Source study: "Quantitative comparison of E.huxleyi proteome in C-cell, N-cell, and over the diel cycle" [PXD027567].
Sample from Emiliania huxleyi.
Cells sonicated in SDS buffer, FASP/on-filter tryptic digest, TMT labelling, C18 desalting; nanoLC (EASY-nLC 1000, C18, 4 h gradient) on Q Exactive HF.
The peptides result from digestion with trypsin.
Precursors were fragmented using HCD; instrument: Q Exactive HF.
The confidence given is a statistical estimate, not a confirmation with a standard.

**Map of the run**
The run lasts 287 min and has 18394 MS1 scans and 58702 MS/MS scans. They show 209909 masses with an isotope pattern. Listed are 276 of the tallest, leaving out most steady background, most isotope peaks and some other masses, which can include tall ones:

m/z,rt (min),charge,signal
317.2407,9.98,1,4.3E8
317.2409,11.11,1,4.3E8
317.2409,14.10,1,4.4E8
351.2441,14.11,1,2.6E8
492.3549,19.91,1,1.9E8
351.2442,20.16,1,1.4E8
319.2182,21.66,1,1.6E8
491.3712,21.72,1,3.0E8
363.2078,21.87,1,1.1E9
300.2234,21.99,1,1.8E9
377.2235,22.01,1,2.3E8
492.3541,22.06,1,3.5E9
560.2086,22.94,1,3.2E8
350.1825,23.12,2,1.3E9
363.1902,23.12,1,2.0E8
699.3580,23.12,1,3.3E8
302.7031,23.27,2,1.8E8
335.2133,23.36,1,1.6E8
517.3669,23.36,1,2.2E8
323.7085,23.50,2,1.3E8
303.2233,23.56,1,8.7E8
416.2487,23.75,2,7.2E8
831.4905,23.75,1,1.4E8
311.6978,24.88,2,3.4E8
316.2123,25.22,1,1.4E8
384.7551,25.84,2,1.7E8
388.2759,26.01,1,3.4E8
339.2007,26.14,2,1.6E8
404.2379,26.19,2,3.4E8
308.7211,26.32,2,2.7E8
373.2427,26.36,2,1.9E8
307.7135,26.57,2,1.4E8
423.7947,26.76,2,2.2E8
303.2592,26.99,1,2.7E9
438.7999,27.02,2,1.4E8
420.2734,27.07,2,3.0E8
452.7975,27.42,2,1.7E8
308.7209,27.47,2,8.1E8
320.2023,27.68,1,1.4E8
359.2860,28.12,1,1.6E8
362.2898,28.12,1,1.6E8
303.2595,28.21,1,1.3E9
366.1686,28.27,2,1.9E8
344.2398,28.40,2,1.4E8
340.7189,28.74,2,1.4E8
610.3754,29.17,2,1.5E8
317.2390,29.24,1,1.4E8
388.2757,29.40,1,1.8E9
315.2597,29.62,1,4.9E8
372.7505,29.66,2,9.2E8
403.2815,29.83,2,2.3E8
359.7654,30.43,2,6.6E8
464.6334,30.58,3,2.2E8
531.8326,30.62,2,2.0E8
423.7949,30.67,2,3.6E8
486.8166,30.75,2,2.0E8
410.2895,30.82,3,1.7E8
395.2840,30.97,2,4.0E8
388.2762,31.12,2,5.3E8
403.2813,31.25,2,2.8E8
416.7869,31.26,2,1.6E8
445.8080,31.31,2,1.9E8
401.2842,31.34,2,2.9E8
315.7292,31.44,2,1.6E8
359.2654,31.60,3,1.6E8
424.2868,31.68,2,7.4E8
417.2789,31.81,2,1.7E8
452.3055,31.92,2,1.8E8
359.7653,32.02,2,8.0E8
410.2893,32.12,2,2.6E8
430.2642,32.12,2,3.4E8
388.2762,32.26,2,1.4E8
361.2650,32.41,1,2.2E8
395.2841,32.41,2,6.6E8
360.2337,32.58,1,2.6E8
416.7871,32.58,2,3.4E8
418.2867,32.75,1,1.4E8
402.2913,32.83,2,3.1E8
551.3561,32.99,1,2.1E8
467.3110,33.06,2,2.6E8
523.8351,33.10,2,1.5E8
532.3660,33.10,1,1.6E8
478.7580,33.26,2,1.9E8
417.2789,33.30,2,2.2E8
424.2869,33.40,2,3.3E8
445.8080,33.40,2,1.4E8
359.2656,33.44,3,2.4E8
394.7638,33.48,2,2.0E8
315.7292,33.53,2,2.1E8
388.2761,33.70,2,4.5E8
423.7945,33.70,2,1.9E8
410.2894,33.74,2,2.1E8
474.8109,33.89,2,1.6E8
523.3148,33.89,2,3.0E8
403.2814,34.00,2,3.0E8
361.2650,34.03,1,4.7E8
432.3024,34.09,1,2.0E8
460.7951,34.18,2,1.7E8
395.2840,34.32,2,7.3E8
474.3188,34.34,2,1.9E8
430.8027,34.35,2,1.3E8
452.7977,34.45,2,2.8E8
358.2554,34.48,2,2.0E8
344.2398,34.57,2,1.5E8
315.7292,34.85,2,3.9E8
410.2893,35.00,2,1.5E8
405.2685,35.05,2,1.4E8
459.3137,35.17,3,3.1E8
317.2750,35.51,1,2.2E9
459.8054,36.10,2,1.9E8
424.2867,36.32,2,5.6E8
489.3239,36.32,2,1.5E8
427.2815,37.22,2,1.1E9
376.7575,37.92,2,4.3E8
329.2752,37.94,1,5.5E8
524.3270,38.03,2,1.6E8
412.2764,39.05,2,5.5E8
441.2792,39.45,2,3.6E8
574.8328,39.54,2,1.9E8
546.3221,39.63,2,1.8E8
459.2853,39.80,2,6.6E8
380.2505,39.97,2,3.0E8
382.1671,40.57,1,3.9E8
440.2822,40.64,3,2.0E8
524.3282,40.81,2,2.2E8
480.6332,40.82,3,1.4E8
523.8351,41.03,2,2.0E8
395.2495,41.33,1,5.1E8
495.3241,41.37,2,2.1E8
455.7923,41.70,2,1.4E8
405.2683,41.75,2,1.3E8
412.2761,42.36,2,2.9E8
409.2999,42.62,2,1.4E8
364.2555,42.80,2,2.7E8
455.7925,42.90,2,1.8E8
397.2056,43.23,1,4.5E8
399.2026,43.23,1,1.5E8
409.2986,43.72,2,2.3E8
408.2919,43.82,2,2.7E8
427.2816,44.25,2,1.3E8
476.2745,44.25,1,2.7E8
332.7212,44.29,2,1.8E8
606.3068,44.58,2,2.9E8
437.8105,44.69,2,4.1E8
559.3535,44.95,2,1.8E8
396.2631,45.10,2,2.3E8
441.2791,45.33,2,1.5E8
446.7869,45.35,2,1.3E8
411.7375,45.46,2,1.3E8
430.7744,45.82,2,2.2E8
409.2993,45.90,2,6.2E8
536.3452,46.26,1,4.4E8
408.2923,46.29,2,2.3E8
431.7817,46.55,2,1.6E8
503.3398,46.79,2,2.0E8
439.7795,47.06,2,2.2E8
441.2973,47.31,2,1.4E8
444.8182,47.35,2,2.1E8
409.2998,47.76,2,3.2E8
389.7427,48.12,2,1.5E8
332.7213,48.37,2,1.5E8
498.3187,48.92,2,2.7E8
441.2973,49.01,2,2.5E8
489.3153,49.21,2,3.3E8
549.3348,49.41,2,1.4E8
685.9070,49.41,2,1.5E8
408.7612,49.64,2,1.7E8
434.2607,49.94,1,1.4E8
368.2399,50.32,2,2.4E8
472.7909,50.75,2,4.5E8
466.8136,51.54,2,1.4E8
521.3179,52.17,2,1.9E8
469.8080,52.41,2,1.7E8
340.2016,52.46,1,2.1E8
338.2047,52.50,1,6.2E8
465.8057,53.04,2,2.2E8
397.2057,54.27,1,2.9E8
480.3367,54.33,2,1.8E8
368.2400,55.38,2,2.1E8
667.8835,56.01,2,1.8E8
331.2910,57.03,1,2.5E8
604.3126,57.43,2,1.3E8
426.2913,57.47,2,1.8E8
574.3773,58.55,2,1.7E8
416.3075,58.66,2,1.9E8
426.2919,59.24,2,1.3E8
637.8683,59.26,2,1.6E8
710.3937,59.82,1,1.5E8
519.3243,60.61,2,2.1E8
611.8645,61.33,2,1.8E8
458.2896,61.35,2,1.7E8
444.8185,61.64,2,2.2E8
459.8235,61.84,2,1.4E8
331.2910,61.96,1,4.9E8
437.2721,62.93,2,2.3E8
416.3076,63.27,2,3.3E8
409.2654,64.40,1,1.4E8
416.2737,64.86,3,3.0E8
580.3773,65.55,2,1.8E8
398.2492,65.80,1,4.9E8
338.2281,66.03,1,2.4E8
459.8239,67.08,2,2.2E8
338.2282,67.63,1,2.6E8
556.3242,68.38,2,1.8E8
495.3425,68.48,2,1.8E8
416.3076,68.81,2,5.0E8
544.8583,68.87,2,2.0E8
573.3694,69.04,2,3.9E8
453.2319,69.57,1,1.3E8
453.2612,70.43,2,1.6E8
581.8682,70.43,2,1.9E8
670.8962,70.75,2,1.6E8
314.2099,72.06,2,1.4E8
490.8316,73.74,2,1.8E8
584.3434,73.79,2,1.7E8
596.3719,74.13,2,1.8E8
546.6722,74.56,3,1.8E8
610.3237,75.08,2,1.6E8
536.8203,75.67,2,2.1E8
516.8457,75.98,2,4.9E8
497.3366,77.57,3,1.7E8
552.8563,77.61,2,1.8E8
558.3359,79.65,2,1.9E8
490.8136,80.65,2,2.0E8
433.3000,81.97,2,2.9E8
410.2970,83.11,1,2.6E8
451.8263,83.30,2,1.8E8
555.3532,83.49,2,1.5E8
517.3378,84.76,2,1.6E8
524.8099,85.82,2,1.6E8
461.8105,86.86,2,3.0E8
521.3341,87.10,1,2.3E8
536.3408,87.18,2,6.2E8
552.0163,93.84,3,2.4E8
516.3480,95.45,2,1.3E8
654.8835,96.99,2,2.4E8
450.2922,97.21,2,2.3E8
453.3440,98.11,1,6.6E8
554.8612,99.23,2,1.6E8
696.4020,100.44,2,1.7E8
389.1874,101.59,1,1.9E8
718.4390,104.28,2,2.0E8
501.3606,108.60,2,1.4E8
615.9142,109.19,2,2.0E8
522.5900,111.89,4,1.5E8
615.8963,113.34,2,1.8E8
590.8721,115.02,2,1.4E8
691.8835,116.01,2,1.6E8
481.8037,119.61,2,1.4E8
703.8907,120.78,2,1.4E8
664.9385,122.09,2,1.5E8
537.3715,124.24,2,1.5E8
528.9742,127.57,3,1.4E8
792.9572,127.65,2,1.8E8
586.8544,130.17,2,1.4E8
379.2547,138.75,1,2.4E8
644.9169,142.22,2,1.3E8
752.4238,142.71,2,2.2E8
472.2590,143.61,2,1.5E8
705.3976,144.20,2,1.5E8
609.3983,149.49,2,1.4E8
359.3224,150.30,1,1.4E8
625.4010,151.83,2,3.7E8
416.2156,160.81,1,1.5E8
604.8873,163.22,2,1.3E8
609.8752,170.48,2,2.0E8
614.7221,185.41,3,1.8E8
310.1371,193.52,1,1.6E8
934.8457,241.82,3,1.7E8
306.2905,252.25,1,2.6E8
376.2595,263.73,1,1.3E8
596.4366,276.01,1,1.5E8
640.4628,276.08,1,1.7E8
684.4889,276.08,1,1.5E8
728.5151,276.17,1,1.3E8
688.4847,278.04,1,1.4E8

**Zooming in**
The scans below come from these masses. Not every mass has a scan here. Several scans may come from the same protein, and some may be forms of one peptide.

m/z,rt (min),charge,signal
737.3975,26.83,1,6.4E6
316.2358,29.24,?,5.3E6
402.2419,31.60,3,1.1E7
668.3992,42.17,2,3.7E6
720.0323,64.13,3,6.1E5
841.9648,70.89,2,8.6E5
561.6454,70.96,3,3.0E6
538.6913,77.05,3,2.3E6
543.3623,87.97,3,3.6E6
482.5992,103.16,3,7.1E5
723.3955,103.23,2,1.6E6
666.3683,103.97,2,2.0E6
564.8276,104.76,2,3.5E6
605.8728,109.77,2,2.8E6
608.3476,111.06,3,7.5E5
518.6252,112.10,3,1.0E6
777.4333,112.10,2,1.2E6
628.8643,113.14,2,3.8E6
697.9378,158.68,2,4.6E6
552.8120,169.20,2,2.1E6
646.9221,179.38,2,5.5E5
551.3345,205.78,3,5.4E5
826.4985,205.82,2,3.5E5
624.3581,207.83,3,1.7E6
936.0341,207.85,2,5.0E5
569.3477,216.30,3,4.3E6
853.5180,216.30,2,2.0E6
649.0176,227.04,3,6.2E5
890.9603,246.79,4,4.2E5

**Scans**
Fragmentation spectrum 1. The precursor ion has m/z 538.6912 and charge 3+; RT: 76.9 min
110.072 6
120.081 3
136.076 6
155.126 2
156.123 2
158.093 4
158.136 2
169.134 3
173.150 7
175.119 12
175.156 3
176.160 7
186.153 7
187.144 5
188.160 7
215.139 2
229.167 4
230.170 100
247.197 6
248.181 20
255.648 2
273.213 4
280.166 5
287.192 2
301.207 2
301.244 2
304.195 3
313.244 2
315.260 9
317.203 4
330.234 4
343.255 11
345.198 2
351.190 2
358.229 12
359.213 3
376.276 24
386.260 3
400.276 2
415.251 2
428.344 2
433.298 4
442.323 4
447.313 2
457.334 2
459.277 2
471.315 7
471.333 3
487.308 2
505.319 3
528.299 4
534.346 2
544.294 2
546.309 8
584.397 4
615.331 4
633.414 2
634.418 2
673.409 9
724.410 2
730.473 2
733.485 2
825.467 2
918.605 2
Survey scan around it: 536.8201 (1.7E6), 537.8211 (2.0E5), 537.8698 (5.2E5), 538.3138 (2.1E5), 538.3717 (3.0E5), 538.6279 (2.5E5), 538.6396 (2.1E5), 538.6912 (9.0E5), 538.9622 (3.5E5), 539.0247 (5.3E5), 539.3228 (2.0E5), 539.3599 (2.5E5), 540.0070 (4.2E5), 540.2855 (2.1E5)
Assignment: (+229.16)-QLLK(+229.16)PAEK(+229.16), 0.45 or (+229.16)-QILK(+229.16)PAEK(+229.16), 0.45
Leucine and isoleucine cannot be told apart here.
Fragment matches for the first candidate: 230.17 -> intact tag, 280.17 -> y3-NH3++, 330.23 -> a1, 358.23 -> b1, 376.28 -> y1, 471.32 -> b2, 471.33 -> b4++, 487.31 -> y2-H2O, 505.32 -> y2, 584.40 -> b3, 673.41 -> y4

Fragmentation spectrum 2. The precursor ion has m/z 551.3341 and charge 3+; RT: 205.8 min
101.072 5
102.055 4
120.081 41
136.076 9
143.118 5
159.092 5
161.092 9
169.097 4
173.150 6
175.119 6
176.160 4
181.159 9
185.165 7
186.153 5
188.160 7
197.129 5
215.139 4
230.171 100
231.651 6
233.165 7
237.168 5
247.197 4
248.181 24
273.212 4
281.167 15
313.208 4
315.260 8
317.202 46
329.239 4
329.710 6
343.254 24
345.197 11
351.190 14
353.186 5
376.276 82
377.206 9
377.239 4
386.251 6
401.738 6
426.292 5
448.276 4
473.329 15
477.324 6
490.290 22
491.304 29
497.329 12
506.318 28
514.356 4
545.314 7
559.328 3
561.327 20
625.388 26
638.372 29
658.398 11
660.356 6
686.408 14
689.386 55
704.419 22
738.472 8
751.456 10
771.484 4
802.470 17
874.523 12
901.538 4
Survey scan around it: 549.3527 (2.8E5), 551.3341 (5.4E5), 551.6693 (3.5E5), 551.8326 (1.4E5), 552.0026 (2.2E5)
Assignment: (+229.16)-M(+15.99)LAQLVLFDK(+229.16), 0.99
Fragment matches: 101.07 -> imm. Q, 120.08 -> imm. F, 230.17 -> intact tag, 376.28 -> y1, 377.21 -> b1, 426.29 -> b2-CH4SO, 490.29 -> b2, 491.30 -> y2, 497.33 -> b3-CH4SO, 561.33 -> b3, 625.39 -> b4-CH4SO, 638.37 -> y3, 689.39 -> b4, 738.47 -> b5-CH4SO, 751.46 -> y4, 802.47 -> b5, 901.54 -> b6

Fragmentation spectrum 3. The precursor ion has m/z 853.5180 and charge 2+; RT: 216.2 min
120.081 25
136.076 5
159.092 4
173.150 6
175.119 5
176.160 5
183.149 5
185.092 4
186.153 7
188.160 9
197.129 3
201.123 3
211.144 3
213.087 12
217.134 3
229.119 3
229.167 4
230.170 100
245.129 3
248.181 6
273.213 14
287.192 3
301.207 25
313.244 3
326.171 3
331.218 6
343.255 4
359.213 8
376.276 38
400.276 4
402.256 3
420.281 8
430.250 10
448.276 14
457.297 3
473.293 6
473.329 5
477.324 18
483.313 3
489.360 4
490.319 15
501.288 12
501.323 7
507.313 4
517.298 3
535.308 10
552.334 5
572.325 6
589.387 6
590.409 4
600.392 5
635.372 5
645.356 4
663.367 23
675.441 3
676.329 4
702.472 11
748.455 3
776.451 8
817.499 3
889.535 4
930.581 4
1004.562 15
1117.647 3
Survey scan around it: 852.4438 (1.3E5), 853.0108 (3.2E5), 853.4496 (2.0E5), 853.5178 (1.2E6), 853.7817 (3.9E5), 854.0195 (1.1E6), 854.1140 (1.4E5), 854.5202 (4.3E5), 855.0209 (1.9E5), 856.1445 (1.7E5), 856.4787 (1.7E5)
Assignment: (+229.16)-AFSQIIDLVNK(+229.16), 0.99
Fragment matches: 120.08 -> imm. F, 201.12 -> int(ID-CO), 229.12 -> int(ID), 230.17 -> intact tag, 273.21 -> a1, 301.21 -> b1, 376.28 -> y1, 420.28 -> a2, 448.28 -> b2, 473.29 -> y2-NH3, 490.32 -> y2, 507.31 -> a3, 517.30 -> b3-H2O, 535.31 -> b3, 589.39 -> y3, 635.37 -> a4, 645.36 -> b4-H2O, 663.37 -> b4, 702.47 -> y4, 748.46 -> a5, 776.45 -> b5, 817.50 -> y5, 889.54 -> b6, 930.58 -> y6, 1004.56 -> b7, 1117.65 -> b8

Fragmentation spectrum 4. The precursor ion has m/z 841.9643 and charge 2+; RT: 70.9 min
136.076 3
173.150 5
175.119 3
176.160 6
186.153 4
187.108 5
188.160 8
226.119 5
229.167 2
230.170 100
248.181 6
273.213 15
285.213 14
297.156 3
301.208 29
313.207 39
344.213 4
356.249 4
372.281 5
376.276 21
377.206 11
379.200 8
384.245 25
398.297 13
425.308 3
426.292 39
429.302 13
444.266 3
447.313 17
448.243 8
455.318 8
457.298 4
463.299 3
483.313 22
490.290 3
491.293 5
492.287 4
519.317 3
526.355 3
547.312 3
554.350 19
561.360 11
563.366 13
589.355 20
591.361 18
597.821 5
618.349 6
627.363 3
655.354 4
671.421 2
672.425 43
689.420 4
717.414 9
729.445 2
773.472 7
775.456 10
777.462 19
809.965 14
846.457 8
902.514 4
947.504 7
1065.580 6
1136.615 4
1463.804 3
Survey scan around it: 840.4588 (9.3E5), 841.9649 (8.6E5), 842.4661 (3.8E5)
Assignment: (+229.16)-AM(+15.99)VAYETPQAK(+229.16), 0.99
Fragment matches: 136.08 -> imm. Y, 230.17 -> intact tag, 273.21 -> a1, 297.16 -> int(PQA), 301.21 -> b1, 376.28 -> y1, 384.25 -> b2-CH4SO, 429.30 -> y2-H2O, 447.31 -> y2, 448.24 -> b2, 483.31 -> b3-CH4SO, 519.32 -> a3, 547.31 -> b3, 554.35 -> b4-CH4SO, 618.35 -> b4, 672.43 -> y4, 717.41 -> b5-CH4SO, 773.47 -> y5, 809.97 -> precursor-CH4SO++, 846.46 -> b6-CH4SO, 902.51 -> y6, 947.50 -> b7-CH4SO, 1065.58 -> y7, 1136.62 -> y8

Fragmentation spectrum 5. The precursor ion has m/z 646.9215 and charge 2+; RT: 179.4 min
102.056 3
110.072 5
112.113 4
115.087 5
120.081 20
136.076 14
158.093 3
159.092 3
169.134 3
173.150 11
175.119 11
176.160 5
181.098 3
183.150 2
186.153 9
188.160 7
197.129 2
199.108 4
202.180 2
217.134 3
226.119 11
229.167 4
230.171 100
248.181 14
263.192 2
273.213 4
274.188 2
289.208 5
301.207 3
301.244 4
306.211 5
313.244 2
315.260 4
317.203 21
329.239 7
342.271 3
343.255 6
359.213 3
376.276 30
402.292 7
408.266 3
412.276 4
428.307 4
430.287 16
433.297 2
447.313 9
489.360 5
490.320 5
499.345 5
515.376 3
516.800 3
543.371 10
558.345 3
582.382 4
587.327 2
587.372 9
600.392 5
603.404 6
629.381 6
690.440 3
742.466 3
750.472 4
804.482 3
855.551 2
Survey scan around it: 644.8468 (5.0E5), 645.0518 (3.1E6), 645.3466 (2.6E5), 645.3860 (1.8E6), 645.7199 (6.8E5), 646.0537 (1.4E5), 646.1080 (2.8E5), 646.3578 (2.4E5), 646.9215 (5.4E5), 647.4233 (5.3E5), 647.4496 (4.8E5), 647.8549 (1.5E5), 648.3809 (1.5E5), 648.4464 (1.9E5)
Assignment: (+229.16)-SLIFNLK(+229.16), 0.99
Fragment matches: 120.08 -> imm. F, 230.17 -> intact tag, 289.21 -> a1, 317.20 -> b1, 376.28 -> y1, 402.29 -> a2, 412.28 -> b2-H2O, 430.29 -> b2, 489.36 -> y2, 515.38 -> a3, 543.37 -> b3, 603.40 -> y3, 690.44 -> b4, 750.47 -> y4, 804.48 -> b5

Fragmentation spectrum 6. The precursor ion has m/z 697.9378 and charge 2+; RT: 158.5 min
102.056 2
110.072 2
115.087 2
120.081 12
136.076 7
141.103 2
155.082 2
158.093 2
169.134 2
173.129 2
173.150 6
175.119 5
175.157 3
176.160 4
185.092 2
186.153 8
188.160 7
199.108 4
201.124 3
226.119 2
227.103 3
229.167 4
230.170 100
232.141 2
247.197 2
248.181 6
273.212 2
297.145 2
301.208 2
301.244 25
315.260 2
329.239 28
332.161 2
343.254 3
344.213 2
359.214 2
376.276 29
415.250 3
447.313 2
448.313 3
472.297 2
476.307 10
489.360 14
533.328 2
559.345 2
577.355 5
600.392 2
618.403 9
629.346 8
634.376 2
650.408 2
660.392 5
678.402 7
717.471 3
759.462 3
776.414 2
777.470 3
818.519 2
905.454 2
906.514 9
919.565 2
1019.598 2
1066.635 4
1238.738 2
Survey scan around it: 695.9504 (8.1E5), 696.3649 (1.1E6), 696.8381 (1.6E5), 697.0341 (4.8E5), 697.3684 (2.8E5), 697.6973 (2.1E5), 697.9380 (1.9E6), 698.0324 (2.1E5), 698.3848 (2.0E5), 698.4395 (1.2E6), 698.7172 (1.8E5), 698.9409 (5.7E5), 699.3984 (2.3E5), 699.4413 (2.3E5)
Assignment: (+229.16)-VFTTVEIK(+229.16), 0.99
Fragment matches: 102.06 -> imm. E, 120.08 -> imm. F, 173.13 -> int(TV-CO), 201.12 -> int(TV), 230.17 -> intact tag, 301.24 -> a1, 329.24 -> b1, 376.28 -> y1, 448.31 -> a2, 476.31 -> b2, 489.36 -> y2, 559.35 -> b3-H2O, 577.36 -> b3, 600.39 -> y3-H2O, 618.40 -> y3, 650.41 -> a4, 660.39 -> b4-H2O, 678.40 -> b4, 717.47 -> y4, 759.46 -> b5-H2O, 777.47 -> b5, 818.52 -> y5, 906.51 -> b6, 919.57 -> y6, 1019.60 -> b7, 1066.64 -> y7

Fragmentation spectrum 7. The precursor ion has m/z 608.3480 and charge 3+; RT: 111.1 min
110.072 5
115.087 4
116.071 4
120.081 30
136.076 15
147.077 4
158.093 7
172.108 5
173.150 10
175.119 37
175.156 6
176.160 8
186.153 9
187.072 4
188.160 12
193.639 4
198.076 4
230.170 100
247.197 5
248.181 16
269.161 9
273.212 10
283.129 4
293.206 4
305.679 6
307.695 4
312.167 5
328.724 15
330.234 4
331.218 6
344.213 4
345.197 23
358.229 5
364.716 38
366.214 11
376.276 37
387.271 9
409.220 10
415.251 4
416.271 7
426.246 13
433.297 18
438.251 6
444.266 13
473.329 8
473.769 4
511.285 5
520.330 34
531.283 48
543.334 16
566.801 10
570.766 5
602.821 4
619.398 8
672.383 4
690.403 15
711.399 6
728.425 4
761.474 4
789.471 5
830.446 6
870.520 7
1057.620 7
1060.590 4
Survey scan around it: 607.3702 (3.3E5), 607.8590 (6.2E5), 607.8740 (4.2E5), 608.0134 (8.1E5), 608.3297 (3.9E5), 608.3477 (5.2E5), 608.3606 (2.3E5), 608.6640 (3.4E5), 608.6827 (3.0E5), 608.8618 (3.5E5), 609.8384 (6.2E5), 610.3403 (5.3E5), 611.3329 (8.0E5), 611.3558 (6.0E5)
Assignment: (+229.16)-RVQDFADAAVSGK(+229.16) with an M+1 precursor, 0.99
Fragment matches: 120.08 -> imm. F, 193.64 -> b1++, 230.17 -> intact tag, 364.72 -> b4++, 376.28 -> y1, 416.27 -> y2-NH3, 433.30 -> y2, 438.25 -> b5++, 473.77 -> b6++, 520.33 -> y3, 531.28 -> b7++, 566.80 -> b8++, 619.40 -> y4, 711.40 -> b4-NH3, 728.43 -> b4, 761.47 -> y6

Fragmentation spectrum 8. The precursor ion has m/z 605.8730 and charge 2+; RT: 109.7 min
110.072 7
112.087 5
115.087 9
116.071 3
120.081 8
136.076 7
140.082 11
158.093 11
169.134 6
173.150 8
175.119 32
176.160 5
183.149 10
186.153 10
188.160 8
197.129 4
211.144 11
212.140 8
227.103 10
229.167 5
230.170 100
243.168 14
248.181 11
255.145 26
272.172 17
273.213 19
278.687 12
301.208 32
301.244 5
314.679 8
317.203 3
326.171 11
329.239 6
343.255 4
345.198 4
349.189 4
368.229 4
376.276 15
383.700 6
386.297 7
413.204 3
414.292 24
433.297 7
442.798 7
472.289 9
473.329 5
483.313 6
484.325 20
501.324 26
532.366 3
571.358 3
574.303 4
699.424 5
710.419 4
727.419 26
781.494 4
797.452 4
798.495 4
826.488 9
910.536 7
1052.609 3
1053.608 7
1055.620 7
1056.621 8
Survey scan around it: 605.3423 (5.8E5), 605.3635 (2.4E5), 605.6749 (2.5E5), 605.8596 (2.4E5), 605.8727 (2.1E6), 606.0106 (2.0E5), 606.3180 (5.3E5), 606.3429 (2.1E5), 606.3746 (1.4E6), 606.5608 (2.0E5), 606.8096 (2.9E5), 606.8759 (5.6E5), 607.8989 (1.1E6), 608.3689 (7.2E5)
Assignment: (+229.16)-ALSPEVLPR, 0.99
Fragment matches: 112.09 -> imm. R-NH3, 158.09 -> y1-NH3, 175.12 -> y1, 183.15 -> int(LP-CO), 211.14 -> int(LP), 227.10 -> int(PE), 230.17 -> intact tag, 255.15 -> y2-NH3, 272.17 -> y2, 273.21 -> a1, 301.21 -> b1, 326.17 -> int(PEV), 368.23 -> y3-NH3, 386.30 -> a2, 413.20 -> int(SPEV), 414.29 -> b2, 473.33 -> a3, 483.31 -> b3-H2O, 484.33 -> y4, 501.32 -> b3, 699.42 -> a5, 710.42 -> y6, 727.42 -> b5, 797.45 -> y7, 798.50 -> a6, 826.49 -> b6, 910.54 -> y8

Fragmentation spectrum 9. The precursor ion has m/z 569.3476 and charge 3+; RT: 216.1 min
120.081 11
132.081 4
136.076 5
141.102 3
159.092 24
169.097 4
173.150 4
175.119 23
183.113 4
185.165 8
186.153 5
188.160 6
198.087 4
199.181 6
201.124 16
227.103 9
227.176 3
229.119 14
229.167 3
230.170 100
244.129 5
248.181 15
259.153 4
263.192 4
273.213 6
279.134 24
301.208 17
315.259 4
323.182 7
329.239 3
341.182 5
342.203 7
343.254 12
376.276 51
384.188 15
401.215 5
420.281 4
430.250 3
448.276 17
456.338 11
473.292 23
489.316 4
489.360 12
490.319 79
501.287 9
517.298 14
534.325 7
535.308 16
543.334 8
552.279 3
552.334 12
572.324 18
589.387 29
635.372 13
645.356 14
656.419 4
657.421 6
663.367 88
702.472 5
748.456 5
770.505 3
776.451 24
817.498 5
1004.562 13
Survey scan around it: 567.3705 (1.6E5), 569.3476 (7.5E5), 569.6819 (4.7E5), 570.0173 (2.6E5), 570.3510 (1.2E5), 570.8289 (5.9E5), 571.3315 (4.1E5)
The same neutral mass as scan 3, at another charge and at about the same time. The peaks in common include scan 3's b4, b5, b7, y1, y2, y3, y4 and y5.
Assignment: (+229.16)-AFSQIIDLVNK(+229.16), 0.99
Fragment matches: 120.08 -> imm. F, 199.18 -> int(II-CO), 201.12 -> int(ID-CO), 227.18 -> int(II), 229.12 -> int(ID), 230.17 -> intact tag, 273.21 -> a1, 301.21 -> b1, 342.20 -> int(IID), 376.28 -> y1, 420.28 -> a2, 448.28 -> b2, 473.29 -> y2-NH3, 490.32 -> y2, 517.30 -> b3-H2O, 535.31 -> b3, 589.39 -> y3, 635.37 -> a4, 645.36 -> b4-H2O, 663.37 -> b4, 702.47 -> y4, 748.46 -> a5, 776.45 -> b5, 817.50 -> y5, 1004.56 -> b7

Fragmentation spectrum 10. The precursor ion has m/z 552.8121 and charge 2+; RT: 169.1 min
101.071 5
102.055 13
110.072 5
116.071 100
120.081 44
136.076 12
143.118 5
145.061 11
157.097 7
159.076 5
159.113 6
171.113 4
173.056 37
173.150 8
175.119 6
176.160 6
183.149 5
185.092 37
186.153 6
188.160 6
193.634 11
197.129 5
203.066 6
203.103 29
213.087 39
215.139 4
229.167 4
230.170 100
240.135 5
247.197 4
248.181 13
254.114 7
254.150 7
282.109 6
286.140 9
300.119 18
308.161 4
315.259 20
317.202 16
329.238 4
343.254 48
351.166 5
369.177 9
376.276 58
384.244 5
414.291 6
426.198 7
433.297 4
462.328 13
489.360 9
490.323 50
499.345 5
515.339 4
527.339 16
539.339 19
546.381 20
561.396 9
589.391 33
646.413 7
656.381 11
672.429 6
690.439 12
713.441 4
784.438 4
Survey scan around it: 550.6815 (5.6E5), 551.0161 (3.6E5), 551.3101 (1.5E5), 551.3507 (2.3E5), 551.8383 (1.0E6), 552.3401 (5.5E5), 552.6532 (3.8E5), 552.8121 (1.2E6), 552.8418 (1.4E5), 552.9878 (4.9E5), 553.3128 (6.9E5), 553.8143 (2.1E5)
Assignment: (+229.16)-LFVTPDSP, 0.80
Fragment matches: 116.07 -> y1, 120.08 -> imm. F, 185.09 -> y2-H2O, 203.07 -> int(DS), 203.10 -> y2, 213.09 -> int(PD), 230.17 -> intact tag, 300.12 -> y3-H2O, 315.26 -> a1, 343.25 -> b1, 462.33 -> a2, 490.32 -> b2, 561.40 -> a3, 589.39 -> b3, 672.43 -> b4-H2O, 690.44 -> b4

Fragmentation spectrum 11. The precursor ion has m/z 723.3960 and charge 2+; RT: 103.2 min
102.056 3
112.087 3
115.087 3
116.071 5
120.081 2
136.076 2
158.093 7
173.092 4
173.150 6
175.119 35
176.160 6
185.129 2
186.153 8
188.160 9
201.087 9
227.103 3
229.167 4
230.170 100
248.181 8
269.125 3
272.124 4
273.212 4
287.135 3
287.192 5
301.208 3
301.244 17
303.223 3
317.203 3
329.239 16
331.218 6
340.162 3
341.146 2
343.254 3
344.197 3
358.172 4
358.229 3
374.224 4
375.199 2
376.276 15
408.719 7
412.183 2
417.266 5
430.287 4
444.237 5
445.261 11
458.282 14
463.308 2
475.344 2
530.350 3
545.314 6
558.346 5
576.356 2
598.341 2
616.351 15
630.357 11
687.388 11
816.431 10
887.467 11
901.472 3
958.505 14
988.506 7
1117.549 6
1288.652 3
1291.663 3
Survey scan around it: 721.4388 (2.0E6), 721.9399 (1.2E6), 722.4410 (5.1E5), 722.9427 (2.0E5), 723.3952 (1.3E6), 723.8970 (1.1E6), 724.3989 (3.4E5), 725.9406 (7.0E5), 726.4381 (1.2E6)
Assignment: (+229.16)-VESAAEAAIAER, 0.99
Fragment matches: 102.06 -> imm. E, 112.09 -> imm. R-NH3, 158.09 -> y1-NH3, 173.09 -> int(AE-CO), 175.12 -> y1, 185.13 -> int(AI), 201.09 -> int(AE), 230.17 -> intact tag, 272.12 -> int(AAE), 287.14 -> y2-NH3, 301.24 -> a1, 329.24 -> b1, 358.17 -> y3-NH3, 375.20 -> y3, 430.29 -> a2, 458.28 -> b2, 545.31 -> b3, 598.34 -> b4-H2O, 616.35 -> b4, 630.36 -> y6, 687.39 -> b5, 816.43 -> b6, 887.47 -> b7, 901.47 -> y9, 958.51 -> b8, 988.51 -> y10, 1117.55 -> y11

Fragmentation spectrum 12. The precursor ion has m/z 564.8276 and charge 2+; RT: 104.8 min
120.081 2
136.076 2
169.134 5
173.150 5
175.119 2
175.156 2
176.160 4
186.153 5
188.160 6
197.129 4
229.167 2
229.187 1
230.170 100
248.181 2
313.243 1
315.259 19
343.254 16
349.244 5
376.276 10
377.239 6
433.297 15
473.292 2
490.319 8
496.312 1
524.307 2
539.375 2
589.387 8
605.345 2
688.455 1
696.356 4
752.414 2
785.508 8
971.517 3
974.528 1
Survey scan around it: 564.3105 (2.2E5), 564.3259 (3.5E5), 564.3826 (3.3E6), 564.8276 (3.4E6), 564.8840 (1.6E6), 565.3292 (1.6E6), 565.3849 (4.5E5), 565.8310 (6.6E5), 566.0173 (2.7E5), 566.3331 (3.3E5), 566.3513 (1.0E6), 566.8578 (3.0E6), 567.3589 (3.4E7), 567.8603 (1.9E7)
Assignment: no reliable match

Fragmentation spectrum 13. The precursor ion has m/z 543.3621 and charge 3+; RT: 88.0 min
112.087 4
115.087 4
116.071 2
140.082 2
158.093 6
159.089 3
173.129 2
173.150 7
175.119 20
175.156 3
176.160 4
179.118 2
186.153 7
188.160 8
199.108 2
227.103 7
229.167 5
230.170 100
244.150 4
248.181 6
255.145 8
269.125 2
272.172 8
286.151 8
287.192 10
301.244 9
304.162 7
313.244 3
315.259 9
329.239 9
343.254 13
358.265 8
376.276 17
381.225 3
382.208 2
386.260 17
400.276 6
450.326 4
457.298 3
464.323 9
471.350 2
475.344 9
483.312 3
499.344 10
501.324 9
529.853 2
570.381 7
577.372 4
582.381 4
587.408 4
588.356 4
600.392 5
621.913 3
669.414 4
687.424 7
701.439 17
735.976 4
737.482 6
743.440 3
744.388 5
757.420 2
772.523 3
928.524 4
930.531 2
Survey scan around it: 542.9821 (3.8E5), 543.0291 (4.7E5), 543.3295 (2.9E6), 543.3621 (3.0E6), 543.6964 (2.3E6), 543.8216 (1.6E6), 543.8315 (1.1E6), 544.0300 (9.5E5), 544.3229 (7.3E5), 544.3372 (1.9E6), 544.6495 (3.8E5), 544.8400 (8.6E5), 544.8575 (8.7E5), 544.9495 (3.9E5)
Assignment: (+229.16)-GVIAK(+229.16)PEVK(+229.16), 0.99
Fragment matches: 230.17 -> intact tag, 287.19 -> b1, 358.27 -> a2, 376.28 -> y1, 386.26 -> b2, 464.32 -> b5++, 471.35 -> a3, 475.34 -> y2, 499.34 -> b3, 529.85 -> y5++, 570.38 -> b4, 577.37 -> b7++, 621.91 -> y7++, 701.44 -> y4

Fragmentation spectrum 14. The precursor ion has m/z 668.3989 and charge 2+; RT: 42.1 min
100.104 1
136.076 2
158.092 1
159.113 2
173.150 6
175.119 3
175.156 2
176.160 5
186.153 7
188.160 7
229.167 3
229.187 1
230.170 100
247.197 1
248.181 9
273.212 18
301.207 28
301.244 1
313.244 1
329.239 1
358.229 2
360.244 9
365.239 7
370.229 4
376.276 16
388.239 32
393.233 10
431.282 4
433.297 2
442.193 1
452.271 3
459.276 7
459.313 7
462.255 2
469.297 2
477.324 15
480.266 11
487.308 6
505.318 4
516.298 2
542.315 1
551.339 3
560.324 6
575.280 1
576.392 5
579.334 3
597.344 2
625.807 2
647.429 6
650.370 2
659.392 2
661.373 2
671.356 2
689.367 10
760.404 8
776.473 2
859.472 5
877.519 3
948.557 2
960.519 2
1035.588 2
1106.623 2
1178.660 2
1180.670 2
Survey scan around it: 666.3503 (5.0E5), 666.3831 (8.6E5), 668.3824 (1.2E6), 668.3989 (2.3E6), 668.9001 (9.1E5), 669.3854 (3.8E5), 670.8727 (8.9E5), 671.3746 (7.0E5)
Assignment: (+229.16)-ASATEAVTK(+229.16), 0.99
Fragment matches: 230.17 -> intact tag, 273.21 -> a1, 301.21 -> b1, 360.24 -> a2, 370.23 -> b2-H2O, 376.28 -> y1, 388.24 -> b2, 431.28 -> a3, 459.28 -> b3, 459.31 -> y2-H2O, 477.32 -> y2, 542.32 -> b4-H2O, 560.32 -> b4, 576.39 -> y3, 647.43 -> y4, 659.39 -> precursor-H2O++, 661.37 -> a5, 671.36 -> b5-H2O, 689.37 -> b5, 760.40 -> b6, 776.47 -> y5, 859.47 -> b7, 877.52 -> y6, 948.56 -> y7, 960.52 -> b8, 1035.59 -> y8

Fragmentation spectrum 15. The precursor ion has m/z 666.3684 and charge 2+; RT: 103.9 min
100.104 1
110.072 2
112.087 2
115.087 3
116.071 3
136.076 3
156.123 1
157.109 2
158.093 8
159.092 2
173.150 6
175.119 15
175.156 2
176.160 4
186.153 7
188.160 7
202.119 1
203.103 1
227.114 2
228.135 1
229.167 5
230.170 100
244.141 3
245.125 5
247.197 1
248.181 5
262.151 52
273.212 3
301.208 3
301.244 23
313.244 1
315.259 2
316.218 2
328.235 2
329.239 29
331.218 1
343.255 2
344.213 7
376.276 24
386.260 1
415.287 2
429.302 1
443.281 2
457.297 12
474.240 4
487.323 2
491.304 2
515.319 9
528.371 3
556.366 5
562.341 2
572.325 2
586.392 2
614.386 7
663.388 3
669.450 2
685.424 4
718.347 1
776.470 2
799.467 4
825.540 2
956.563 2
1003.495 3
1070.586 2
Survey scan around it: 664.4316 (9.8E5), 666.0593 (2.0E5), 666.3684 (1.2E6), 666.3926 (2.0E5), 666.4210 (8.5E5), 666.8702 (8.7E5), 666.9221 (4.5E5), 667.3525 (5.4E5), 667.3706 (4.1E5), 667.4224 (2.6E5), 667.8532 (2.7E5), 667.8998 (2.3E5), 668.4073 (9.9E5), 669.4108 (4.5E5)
Assignment: (+229.16)-VWVANVGDSR, 0.99
Fragment matches: 112.09 -> imm. R-NH3, 157.11 -> y1-H2O, 158.09 -> y1-NH3, 159.09 -> imm. W, 175.12 -> y1, 230.17 -> intact tag, 244.14 -> y2-H2O, 245.13 -> y2-NH3, 262.15 -> y2, 301.24 -> a1, 329.24 -> b1, 487.32 -> a2, 515.32 -> b2, 586.39 -> a3, 614.39 -> b3, 685.42 -> b4, 718.35 -> y7, 799.47 -> b5, 1003.50 -> y9, 1070.59 -> b8

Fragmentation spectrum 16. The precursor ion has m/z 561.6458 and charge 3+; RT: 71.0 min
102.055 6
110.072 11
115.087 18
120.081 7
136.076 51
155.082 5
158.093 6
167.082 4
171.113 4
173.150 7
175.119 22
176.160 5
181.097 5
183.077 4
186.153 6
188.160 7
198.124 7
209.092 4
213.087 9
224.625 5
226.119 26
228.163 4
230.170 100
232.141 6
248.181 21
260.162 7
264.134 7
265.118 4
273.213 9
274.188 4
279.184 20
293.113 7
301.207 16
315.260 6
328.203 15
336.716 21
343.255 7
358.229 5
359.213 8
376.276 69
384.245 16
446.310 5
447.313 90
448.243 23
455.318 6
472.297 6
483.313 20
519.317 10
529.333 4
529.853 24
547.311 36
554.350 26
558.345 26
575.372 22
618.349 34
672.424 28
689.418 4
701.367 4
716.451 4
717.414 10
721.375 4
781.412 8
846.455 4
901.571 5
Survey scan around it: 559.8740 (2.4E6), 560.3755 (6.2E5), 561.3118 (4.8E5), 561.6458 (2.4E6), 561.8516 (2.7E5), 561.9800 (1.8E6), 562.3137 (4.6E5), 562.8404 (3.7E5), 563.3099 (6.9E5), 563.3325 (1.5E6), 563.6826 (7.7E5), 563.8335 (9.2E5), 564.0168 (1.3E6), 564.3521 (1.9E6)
The same neutral mass as scan 4, at another charge and at about the same time. Shared peaks include that scan's b1, b2, b3, b4, y1, y2 and y4.
Assignment: (+229.16)-AM(+15.99)VAYETPQAK(+229.16), 0.99
Fragment matches: 102.06 -> imm. E, 136.08 -> imm. Y, 171.11 -> int(VA), 198.12 -> int(PQ-CO), 226.12 -> int(PQ), 230.17 -> intact tag, 265.12 -> int(YE-CO), 273.21 -> a1, 293.11 -> int(YE), 301.21 -> b1, 328.20 -> y4-NH3++, 336.72 -> y4++, 376.28 -> y1, 384.25 -> b2-CH4SO, 447.31 -> y2, 448.24 -> b2, 483.31 -> b3-CH4SO, 519.32 -> a3, 547.31 -> b3, 554.35 -> b4-CH4SO, 558.35 -> y3-NH3, 575.37 -> y3, 618.35 -> b4, 672.42 -> y4, 717.41 -> b5-CH4SO, 781.41 -> b5, 846.46 -> b6-CH4SO

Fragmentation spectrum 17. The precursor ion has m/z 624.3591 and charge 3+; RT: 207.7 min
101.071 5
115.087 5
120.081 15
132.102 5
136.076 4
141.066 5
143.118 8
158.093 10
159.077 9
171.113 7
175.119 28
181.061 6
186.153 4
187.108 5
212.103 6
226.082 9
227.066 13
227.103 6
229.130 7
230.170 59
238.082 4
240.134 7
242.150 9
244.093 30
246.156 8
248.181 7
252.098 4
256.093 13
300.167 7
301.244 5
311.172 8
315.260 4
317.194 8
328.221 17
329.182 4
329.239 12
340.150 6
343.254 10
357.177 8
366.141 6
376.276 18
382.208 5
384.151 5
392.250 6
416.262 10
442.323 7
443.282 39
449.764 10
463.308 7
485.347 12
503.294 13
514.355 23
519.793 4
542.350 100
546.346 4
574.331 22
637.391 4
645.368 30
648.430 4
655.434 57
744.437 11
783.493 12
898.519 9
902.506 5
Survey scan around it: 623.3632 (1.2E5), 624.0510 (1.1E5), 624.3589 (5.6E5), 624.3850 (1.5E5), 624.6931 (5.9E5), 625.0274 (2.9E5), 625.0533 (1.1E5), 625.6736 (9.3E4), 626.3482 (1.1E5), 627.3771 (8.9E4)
Assignment: (+229.16)-VNVLQDASAVAASVAAR, 0.99
Fragment matches: 101.07 -> imm. Q, 141.07 -> int(AS-H2O), 143.12 -> int(AV-CO), 158.09 -> y1-NH3, 159.08 -> int(AS), 171.11 -> int(AV), 175.12 -> y1, 187.11 -> int(SV), 229.13 -> y2-NH3, 230.17 -> intact tag, 242.15 -> int(LQ), 244.09 -> int(QD), 246.16 -> y2, 300.17 -> y3-NH3, 301.24 -> a1, 317.19 -> y3, 329.18 -> int(ASAV), 329.24 -> b1, 357.18 -> int(LQD), 416.26 -> y4, 443.28 -> b2, 503.29 -> y5, 514.36 -> a3, 542.35 -> b3, 574.33 -> y6, 645.37 -> y7, 655.43 -> b4, 744.44 -> y8, 783.49 -> b5, 898.52 -> b6, 902.51 -> y10

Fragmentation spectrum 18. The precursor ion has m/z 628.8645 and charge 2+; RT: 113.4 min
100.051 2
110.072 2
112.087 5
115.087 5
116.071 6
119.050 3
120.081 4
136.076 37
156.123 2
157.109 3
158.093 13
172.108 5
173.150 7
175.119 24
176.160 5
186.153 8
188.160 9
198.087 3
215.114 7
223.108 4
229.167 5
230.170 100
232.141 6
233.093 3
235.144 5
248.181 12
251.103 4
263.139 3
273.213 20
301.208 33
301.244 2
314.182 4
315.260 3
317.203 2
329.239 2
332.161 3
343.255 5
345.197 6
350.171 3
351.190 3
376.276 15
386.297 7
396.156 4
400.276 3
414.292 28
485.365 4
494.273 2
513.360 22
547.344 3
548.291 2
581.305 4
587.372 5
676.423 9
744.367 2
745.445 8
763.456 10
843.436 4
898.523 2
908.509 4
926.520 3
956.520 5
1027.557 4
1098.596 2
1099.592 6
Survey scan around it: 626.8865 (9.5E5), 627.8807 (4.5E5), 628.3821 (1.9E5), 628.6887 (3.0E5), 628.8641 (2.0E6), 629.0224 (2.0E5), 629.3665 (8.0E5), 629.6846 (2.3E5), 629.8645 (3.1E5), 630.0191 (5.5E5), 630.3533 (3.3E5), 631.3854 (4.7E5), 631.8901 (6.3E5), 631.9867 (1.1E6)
Assignment: (+229.16)-ALVYSYVGR, 0.99
Fragment matches: 112.09 -> imm. R-NH3, 136.08 -> imm. Y, 157.11 -> y1-H2O, 158.09 -> y1-NH3, 175.12 -> y1, 215.11 -> y2-NH3, 223.11 -> int(YS-CO), 230.17 -> intact tag, 232.14 -> y2, 233.09 -> int(YS-H2O), 235.14 -> int(VY-CO), 251.10 -> int(YS), 263.14 -> int(VY), 273.21 -> a1, 301.21 -> b1, 314.18 -> y3-NH3, 332.16 -> int(VYS-H2O), 350.17 -> int(VYS), 386.30 -> a2, 414.29 -> b2, 485.37 -> a3, 494.27 -> y4, 513.36 -> b3, 581.31 -> y5, 676.42 -> b4, 744.37 -> y6, 745.45 -> b5-H2O, 763.46 -> b5, 843.44 -> y7, 898.52 -> a6, 908.51 -> b6-H2O, 926.52 -> b6, 956.52 -> y8

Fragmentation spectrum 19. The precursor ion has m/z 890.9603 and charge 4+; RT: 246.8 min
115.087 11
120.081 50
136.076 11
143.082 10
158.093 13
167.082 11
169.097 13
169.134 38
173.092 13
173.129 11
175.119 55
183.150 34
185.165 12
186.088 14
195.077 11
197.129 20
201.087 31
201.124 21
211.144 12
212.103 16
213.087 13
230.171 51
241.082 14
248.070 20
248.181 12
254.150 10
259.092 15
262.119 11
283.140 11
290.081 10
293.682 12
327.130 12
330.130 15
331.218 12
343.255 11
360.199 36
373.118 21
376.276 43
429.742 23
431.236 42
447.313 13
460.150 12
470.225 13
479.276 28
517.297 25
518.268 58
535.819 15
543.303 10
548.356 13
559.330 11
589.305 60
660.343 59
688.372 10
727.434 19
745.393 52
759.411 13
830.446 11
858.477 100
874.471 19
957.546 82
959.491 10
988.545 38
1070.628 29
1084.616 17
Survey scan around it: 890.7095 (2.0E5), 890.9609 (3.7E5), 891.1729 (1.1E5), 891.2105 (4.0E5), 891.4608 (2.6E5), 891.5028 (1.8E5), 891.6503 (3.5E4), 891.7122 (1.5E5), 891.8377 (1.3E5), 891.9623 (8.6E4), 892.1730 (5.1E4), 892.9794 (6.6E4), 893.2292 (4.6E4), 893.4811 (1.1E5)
Assignment: (+229.16)-ISEEGLVLLSC(+57.02)ETVLAEEGAAAEEAVAASAGQR with an M+1 precursor, 0.99
Fragment matches: 115.09 -> int(AA-CO), 143.08 -> int(AA), 158.09 -> y1-NH3, 173.09 -> int(AE-CO), 173.13 -> int(LS-CO), 175.12 -> y1, 186.09 -> int(GQ), 201.09 -> int(AE), 201.12 -> int(LS), 230.17 -> intact tag, 241.08 -> int(EE-H2O), 248.07 -> int(SC(+57.02)), 259.09 -> int(EE), 290.08 -> int(C(+57.02)E), 330.13 -> int(AEE), 343.26 -> b1, 360.20 -> y3, 431.24 -> y4, 518.27 -> y5, 559.33 -> b3, 589.31 -> y6, 660.34 -> y7, 688.37 -> b4, 745.39 -> b5, 759.41 -> y8, 830.45 -> y9, 858.48 -> b6, 957.55 -> b7, 959.49 -> y10, 1070.63 -> b8

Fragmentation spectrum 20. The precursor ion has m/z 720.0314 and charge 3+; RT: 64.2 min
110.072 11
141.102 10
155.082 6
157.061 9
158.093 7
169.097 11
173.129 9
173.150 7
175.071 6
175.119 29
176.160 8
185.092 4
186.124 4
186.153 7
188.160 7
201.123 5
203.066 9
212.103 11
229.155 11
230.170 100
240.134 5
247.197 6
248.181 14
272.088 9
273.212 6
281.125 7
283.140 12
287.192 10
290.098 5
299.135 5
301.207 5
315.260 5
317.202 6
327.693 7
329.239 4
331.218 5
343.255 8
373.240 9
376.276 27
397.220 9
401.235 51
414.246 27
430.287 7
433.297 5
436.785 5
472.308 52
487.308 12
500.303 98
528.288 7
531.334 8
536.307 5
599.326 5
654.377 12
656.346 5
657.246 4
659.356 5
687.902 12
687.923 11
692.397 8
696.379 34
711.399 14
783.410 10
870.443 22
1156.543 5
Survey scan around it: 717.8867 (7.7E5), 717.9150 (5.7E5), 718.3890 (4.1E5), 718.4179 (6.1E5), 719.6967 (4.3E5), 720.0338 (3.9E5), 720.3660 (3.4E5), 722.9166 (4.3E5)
Assignment: (+229.16)-GNVPGGSSSDSISSPANPAAR with an M+1 precursor, 0.99
Fragment matches: 141.10 -> int(PA-CO), 155.08 -> int(PG), 157.06 -> int(SS-H2O), 158.09 -> y1-NH3, 169.10 -> int(PA), 173.13 -> int(SI-CO), 175.07 -> int(SS), 175.12 -> y1, 185.09 -> int(SP), 201.12 -> int(SI), 203.07 -> int(SD), 212.10 -> int(NP), 230.17 -> intact tag, 240.13 -> int(PAA), 272.09 -> int(SSD-H2O), 283.14 -> int(PAN), 287.19 -> b1, 290.10 -> int(SSD), 299.14 -> int(PGGS), 373.24 -> a2, 397.22 -> y4-NH3, 401.24 -> b2, 414.25 -> y4, 472.31 -> a3, 500.30 -> b3, 528.29 -> y5, 599.33 -> y6, 654.38 -> b5, 696.38 -> y7, 711.40 -> b6, 783.41 -> y8, 870.44 -> y9, 1156.54 -> b11-H2O

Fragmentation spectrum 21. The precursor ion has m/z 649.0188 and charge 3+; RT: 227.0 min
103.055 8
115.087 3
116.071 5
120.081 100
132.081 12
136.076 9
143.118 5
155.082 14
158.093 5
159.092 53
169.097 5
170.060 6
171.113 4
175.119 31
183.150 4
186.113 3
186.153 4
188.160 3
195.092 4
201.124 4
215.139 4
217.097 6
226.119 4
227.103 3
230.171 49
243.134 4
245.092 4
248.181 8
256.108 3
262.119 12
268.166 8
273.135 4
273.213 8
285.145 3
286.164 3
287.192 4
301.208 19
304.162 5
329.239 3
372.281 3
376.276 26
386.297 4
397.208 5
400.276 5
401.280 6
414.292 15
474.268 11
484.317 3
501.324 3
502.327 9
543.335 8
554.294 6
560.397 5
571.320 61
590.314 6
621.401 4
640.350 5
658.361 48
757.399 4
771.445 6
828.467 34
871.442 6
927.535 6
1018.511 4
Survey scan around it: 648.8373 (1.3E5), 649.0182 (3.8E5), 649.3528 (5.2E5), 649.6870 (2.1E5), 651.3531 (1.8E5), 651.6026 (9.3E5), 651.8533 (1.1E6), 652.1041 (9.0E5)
Assignment: (+229.16)-AIEDLGVFNWPGLER, 0.99
Fragment matches: 120.08 -> imm. F, 143.12 -> int(LG-CO), 155.08 -> int(PG), 158.09 -> y1-NH3, 159.09 -> imm. W, 171.11 -> int(LG), 175.12 -> y1, 215.14 -> int(IE-CO), 230.17 -> intact tag, 243.13 -> int(IE), 262.12 -> int(FN), 268.17 -> int(PGL), 273.21 -> a1, 286.16 -> y5++, 301.21 -> b1, 304.16 -> y2, 386.30 -> a2, 397.21 -> int(PGLE), 414.29 -> b2, 474.27 -> y4, 543.34 -> b3, 554.29 -> y5-NH3, 571.32 -> y5, 640.35 -> b4-H2O, 658.36 -> b4, 757.40 -> y6, 771.45 -> b5, 828.47 -> b6, 871.44 -> y7, 927.54 -> b7, 1018.51 -> y8

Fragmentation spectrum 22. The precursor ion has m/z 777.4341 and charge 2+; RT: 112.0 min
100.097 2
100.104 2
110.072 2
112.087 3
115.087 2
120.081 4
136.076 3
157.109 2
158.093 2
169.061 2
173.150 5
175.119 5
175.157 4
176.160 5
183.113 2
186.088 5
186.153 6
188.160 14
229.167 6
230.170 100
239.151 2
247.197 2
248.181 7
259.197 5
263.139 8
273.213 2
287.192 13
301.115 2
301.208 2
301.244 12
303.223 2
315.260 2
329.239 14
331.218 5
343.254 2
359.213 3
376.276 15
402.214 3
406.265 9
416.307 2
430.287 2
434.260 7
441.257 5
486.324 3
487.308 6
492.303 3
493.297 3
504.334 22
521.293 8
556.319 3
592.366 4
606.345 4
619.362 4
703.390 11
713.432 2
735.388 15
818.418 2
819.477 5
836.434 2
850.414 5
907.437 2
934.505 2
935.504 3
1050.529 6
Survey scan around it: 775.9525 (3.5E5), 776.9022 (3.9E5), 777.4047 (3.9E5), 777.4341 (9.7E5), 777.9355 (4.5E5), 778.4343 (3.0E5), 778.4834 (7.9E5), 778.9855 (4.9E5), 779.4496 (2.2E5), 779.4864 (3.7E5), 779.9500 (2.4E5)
Assignment: (+229.16)-GFSVDTVDQK(+229.16), 0.99
Fragment matches: 120.08 -> imm. F, 230.17 -> intact tag, 259.20 -> a1, 287.19 -> b1, 376.28 -> y1, 406.27 -> a2, 434.26 -> b2, 486.32 -> y2-H2O, 487.31 -> y2-NH3, 493.30 -> a3, 504.33 -> y2, 521.29 -> b3, 619.36 -> y3, 735.39 -> b5, 818.42 -> b6-H2O, 819.48 -> y5, 836.43 -> b6, 934.51 -> y6, 935.50 -> b7, 1050.53 -> b8

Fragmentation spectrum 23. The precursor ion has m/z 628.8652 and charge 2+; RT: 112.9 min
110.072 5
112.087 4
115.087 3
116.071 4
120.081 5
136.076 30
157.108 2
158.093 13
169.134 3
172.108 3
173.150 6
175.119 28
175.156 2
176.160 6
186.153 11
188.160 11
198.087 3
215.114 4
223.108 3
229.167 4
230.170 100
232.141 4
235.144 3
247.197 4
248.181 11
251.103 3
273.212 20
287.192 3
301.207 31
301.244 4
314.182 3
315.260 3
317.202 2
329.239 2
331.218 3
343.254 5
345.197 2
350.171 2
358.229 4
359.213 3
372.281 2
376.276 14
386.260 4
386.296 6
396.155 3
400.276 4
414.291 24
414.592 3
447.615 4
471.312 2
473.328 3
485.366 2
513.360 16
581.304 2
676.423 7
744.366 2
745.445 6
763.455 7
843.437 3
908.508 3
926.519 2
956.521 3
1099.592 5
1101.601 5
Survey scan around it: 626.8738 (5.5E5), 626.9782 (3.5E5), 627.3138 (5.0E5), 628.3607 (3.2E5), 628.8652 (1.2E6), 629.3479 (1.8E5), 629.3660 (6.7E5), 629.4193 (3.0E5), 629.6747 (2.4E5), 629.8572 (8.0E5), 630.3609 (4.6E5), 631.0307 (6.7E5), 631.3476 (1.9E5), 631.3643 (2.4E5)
Same precursor as scan 18. Shared peaks include scan 18's b5, b6, y1, y2, y5, y6, y7 and y8.
Assignment: (+229.16)-ALVYSYVGR, 0.99
Fragment matches: 112.09 -> imm. R-NH3, 136.08 -> imm. Y, 157.11 -> y1-H2O, 158.09 -> y1-NH3, 175.12 -> y1, 215.11 -> y2-NH3, 223.11 -> int(YS-CO), 230.17 -> intact tag, 232.14 -> y2, 251.10 -> int(YS), 273.21 -> a1, 301.21 -> b1, 314.18 -> y3-NH3, 350.17 -> int(VYS), 386.30 -> a2, 414.29 -> b2, 485.37 -> a3, 513.36 -> b3, 581.30 -> y5, 676.42 -> b4, 744.37 -> y6, 745.45 -> b5-H2O, 763.46 -> b5, 843.44 -> y7, 908.51 -> b6-H2O, 926.52 -> b6, 956.52 -> y8

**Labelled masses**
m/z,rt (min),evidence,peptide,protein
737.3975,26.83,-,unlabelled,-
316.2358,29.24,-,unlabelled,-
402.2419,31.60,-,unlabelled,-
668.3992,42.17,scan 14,(+229.16)-ASATEAVTK(+229.16),PPM-type phosphatase domain-containing protein (A0A6U8RHK7)
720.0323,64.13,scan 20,(+229.16)-GNVPGGSSSDSISSPANPAAR with an M+1 precursor,PPM-type phosphatase domain-containing protein (A0A6U8RHK7)
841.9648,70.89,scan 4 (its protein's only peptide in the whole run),(+229.16)-AM(+15.99)VAYETPQAK(+229.16),Uncharacterized protein (R1ECU1) (rests on one peptide)
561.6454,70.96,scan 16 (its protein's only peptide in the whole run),(+229.16)-AM(+15.99)VAYETPQAK(+229.16),Uncharacterized protein (R1ECU1) (rests on one peptide)
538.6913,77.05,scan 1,(+229.16)-QLLK(+229.16)PAEK(+229.16) (I or L uncertain),Uncharacterized protein (A0A7S3SBS7)
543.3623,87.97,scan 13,(+229.16)-GVIAK(+229.16)PEVK(+229.16),PPM-type phosphatase domain-containing protein (A0A6U8RHK7)
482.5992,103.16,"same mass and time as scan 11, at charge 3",(+229.16)-VESAAEAAIAER,Glucosamine/galactosamine-6-phosphate isomerase domain-containing protein (R1D180)
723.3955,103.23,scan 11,(+229.16)-VESAAEAAIAER,Glucosamine/galactosamine-6-phosphate isomerase domain-containing protein (R1D180)
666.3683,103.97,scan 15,(+229.16)-VWVANVGDSR,PPM-type phosphatase domain-containing protein (A0A6U8RHK7)
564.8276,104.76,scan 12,unlabelled,-
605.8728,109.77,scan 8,(+229.16)-ALSPEVLPR,Glucosamine/galactosamine-6-phosphate isomerase domain-containing protein (R1D180)
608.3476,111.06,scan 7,(+229.16)-RVQDFADAAVSGK(+229.16) with an M+1 precursor,Uncharacterized protein (R1DHD1)
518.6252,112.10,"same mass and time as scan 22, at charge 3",(+229.16)-GFSVDTVDQK(+229.16),Uncharacterized protein (R1DHD1)
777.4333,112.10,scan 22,(+229.16)-GFSVDTVDQK(+229.16),Uncharacterized protein (R1DHD1)
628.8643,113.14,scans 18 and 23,(+229.16)-ALVYSYVGR,rpl20
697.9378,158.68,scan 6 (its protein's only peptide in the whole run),(+229.16)-VFTTVEIK(+229.16),40S ribosomal protein S15 (A0A7S3S3K3) (rests on one peptide)
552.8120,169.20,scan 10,(+229.16)-LFVTPDSP (uncertain),"Uncharacterized protein (R1DHD1), if the peptide is right"
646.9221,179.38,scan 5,(+229.16)-SLIFNLK(+229.16),Uncharacterized protein (A0A7S3SBS7)
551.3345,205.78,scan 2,(+229.16)-M(+15.99)LAQLVLFDK(+229.16),rpl20
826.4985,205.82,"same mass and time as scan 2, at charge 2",(+229.16)-M(+15.99)LAQLVLFDK(+229.16),rpl20
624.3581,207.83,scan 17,(+229.16)-VNVLQDASAVAASVAAR,Glucosamine/galactosamine-6-phosphate isomerase domain-containing protein (R1D180)
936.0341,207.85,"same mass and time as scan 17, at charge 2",(+229.16)-VNVLQDASAVAASVAAR,Glucosamine/galactosamine-6-phosphate isomerase domain-containing protein (R1D180)
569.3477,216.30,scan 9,(+229.16)-AFSQIIDLVNK(+229.16),rpl20
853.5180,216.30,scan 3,(+229.16)-AFSQIIDLVNK(+229.16),rpl20
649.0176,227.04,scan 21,(+229.16)-AIEDLGVFNWPGLER,Uncharacterized protein (R1DHD1)
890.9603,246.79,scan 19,(+229.16)-ISEEGLVLLSC(+57.02)ETVLAEEGAAAEEAVAASAGQR with an M+1 precursor,Uncharacterized protein (R1DHD1)

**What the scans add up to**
- Scans 1 and 5: 2 peptides of Uncharacterized protein (EHUX00137_LOCUS17910, A0A7S3SBS7). These scans cover residues 87-94 and 220-226 of its 410 residues.
- Scans 2, 3, 9, 18 and 23: 3 peptides of Large ribosomal subunit protein bL20c (rpl20, Q4G3E9). These scans cover residues 42-50, 94-103 and 105-115 of its 115 residues.
- Scans 7, 19, 21 and 22: 4 peptides of Uncharacterized protein (EHUX00137_LOCUS383, R1DHD1). These scans cover residues 39-76 and 117-149 of its 199 residues. Scan 10 may belong here too.
- Scans 8, 11 and 17: 3 peptides of Glucosamine/galactosamine-6-phosphate isomerase domain-containing protein (EMIHUDRAFT_438321, R1D180). These scans cover residues 80-108 and 192-200 of its 337 residues.
- Scans 13, 14, 15 and 20: 4 peptides of PPM-type phosphatase domain-containing protein (EHUX00137_LOCUS26723, A0A6U8RHK7). These scans cover residues 35-55, 203-212, 289-297 and 342-350 of its 386 residues.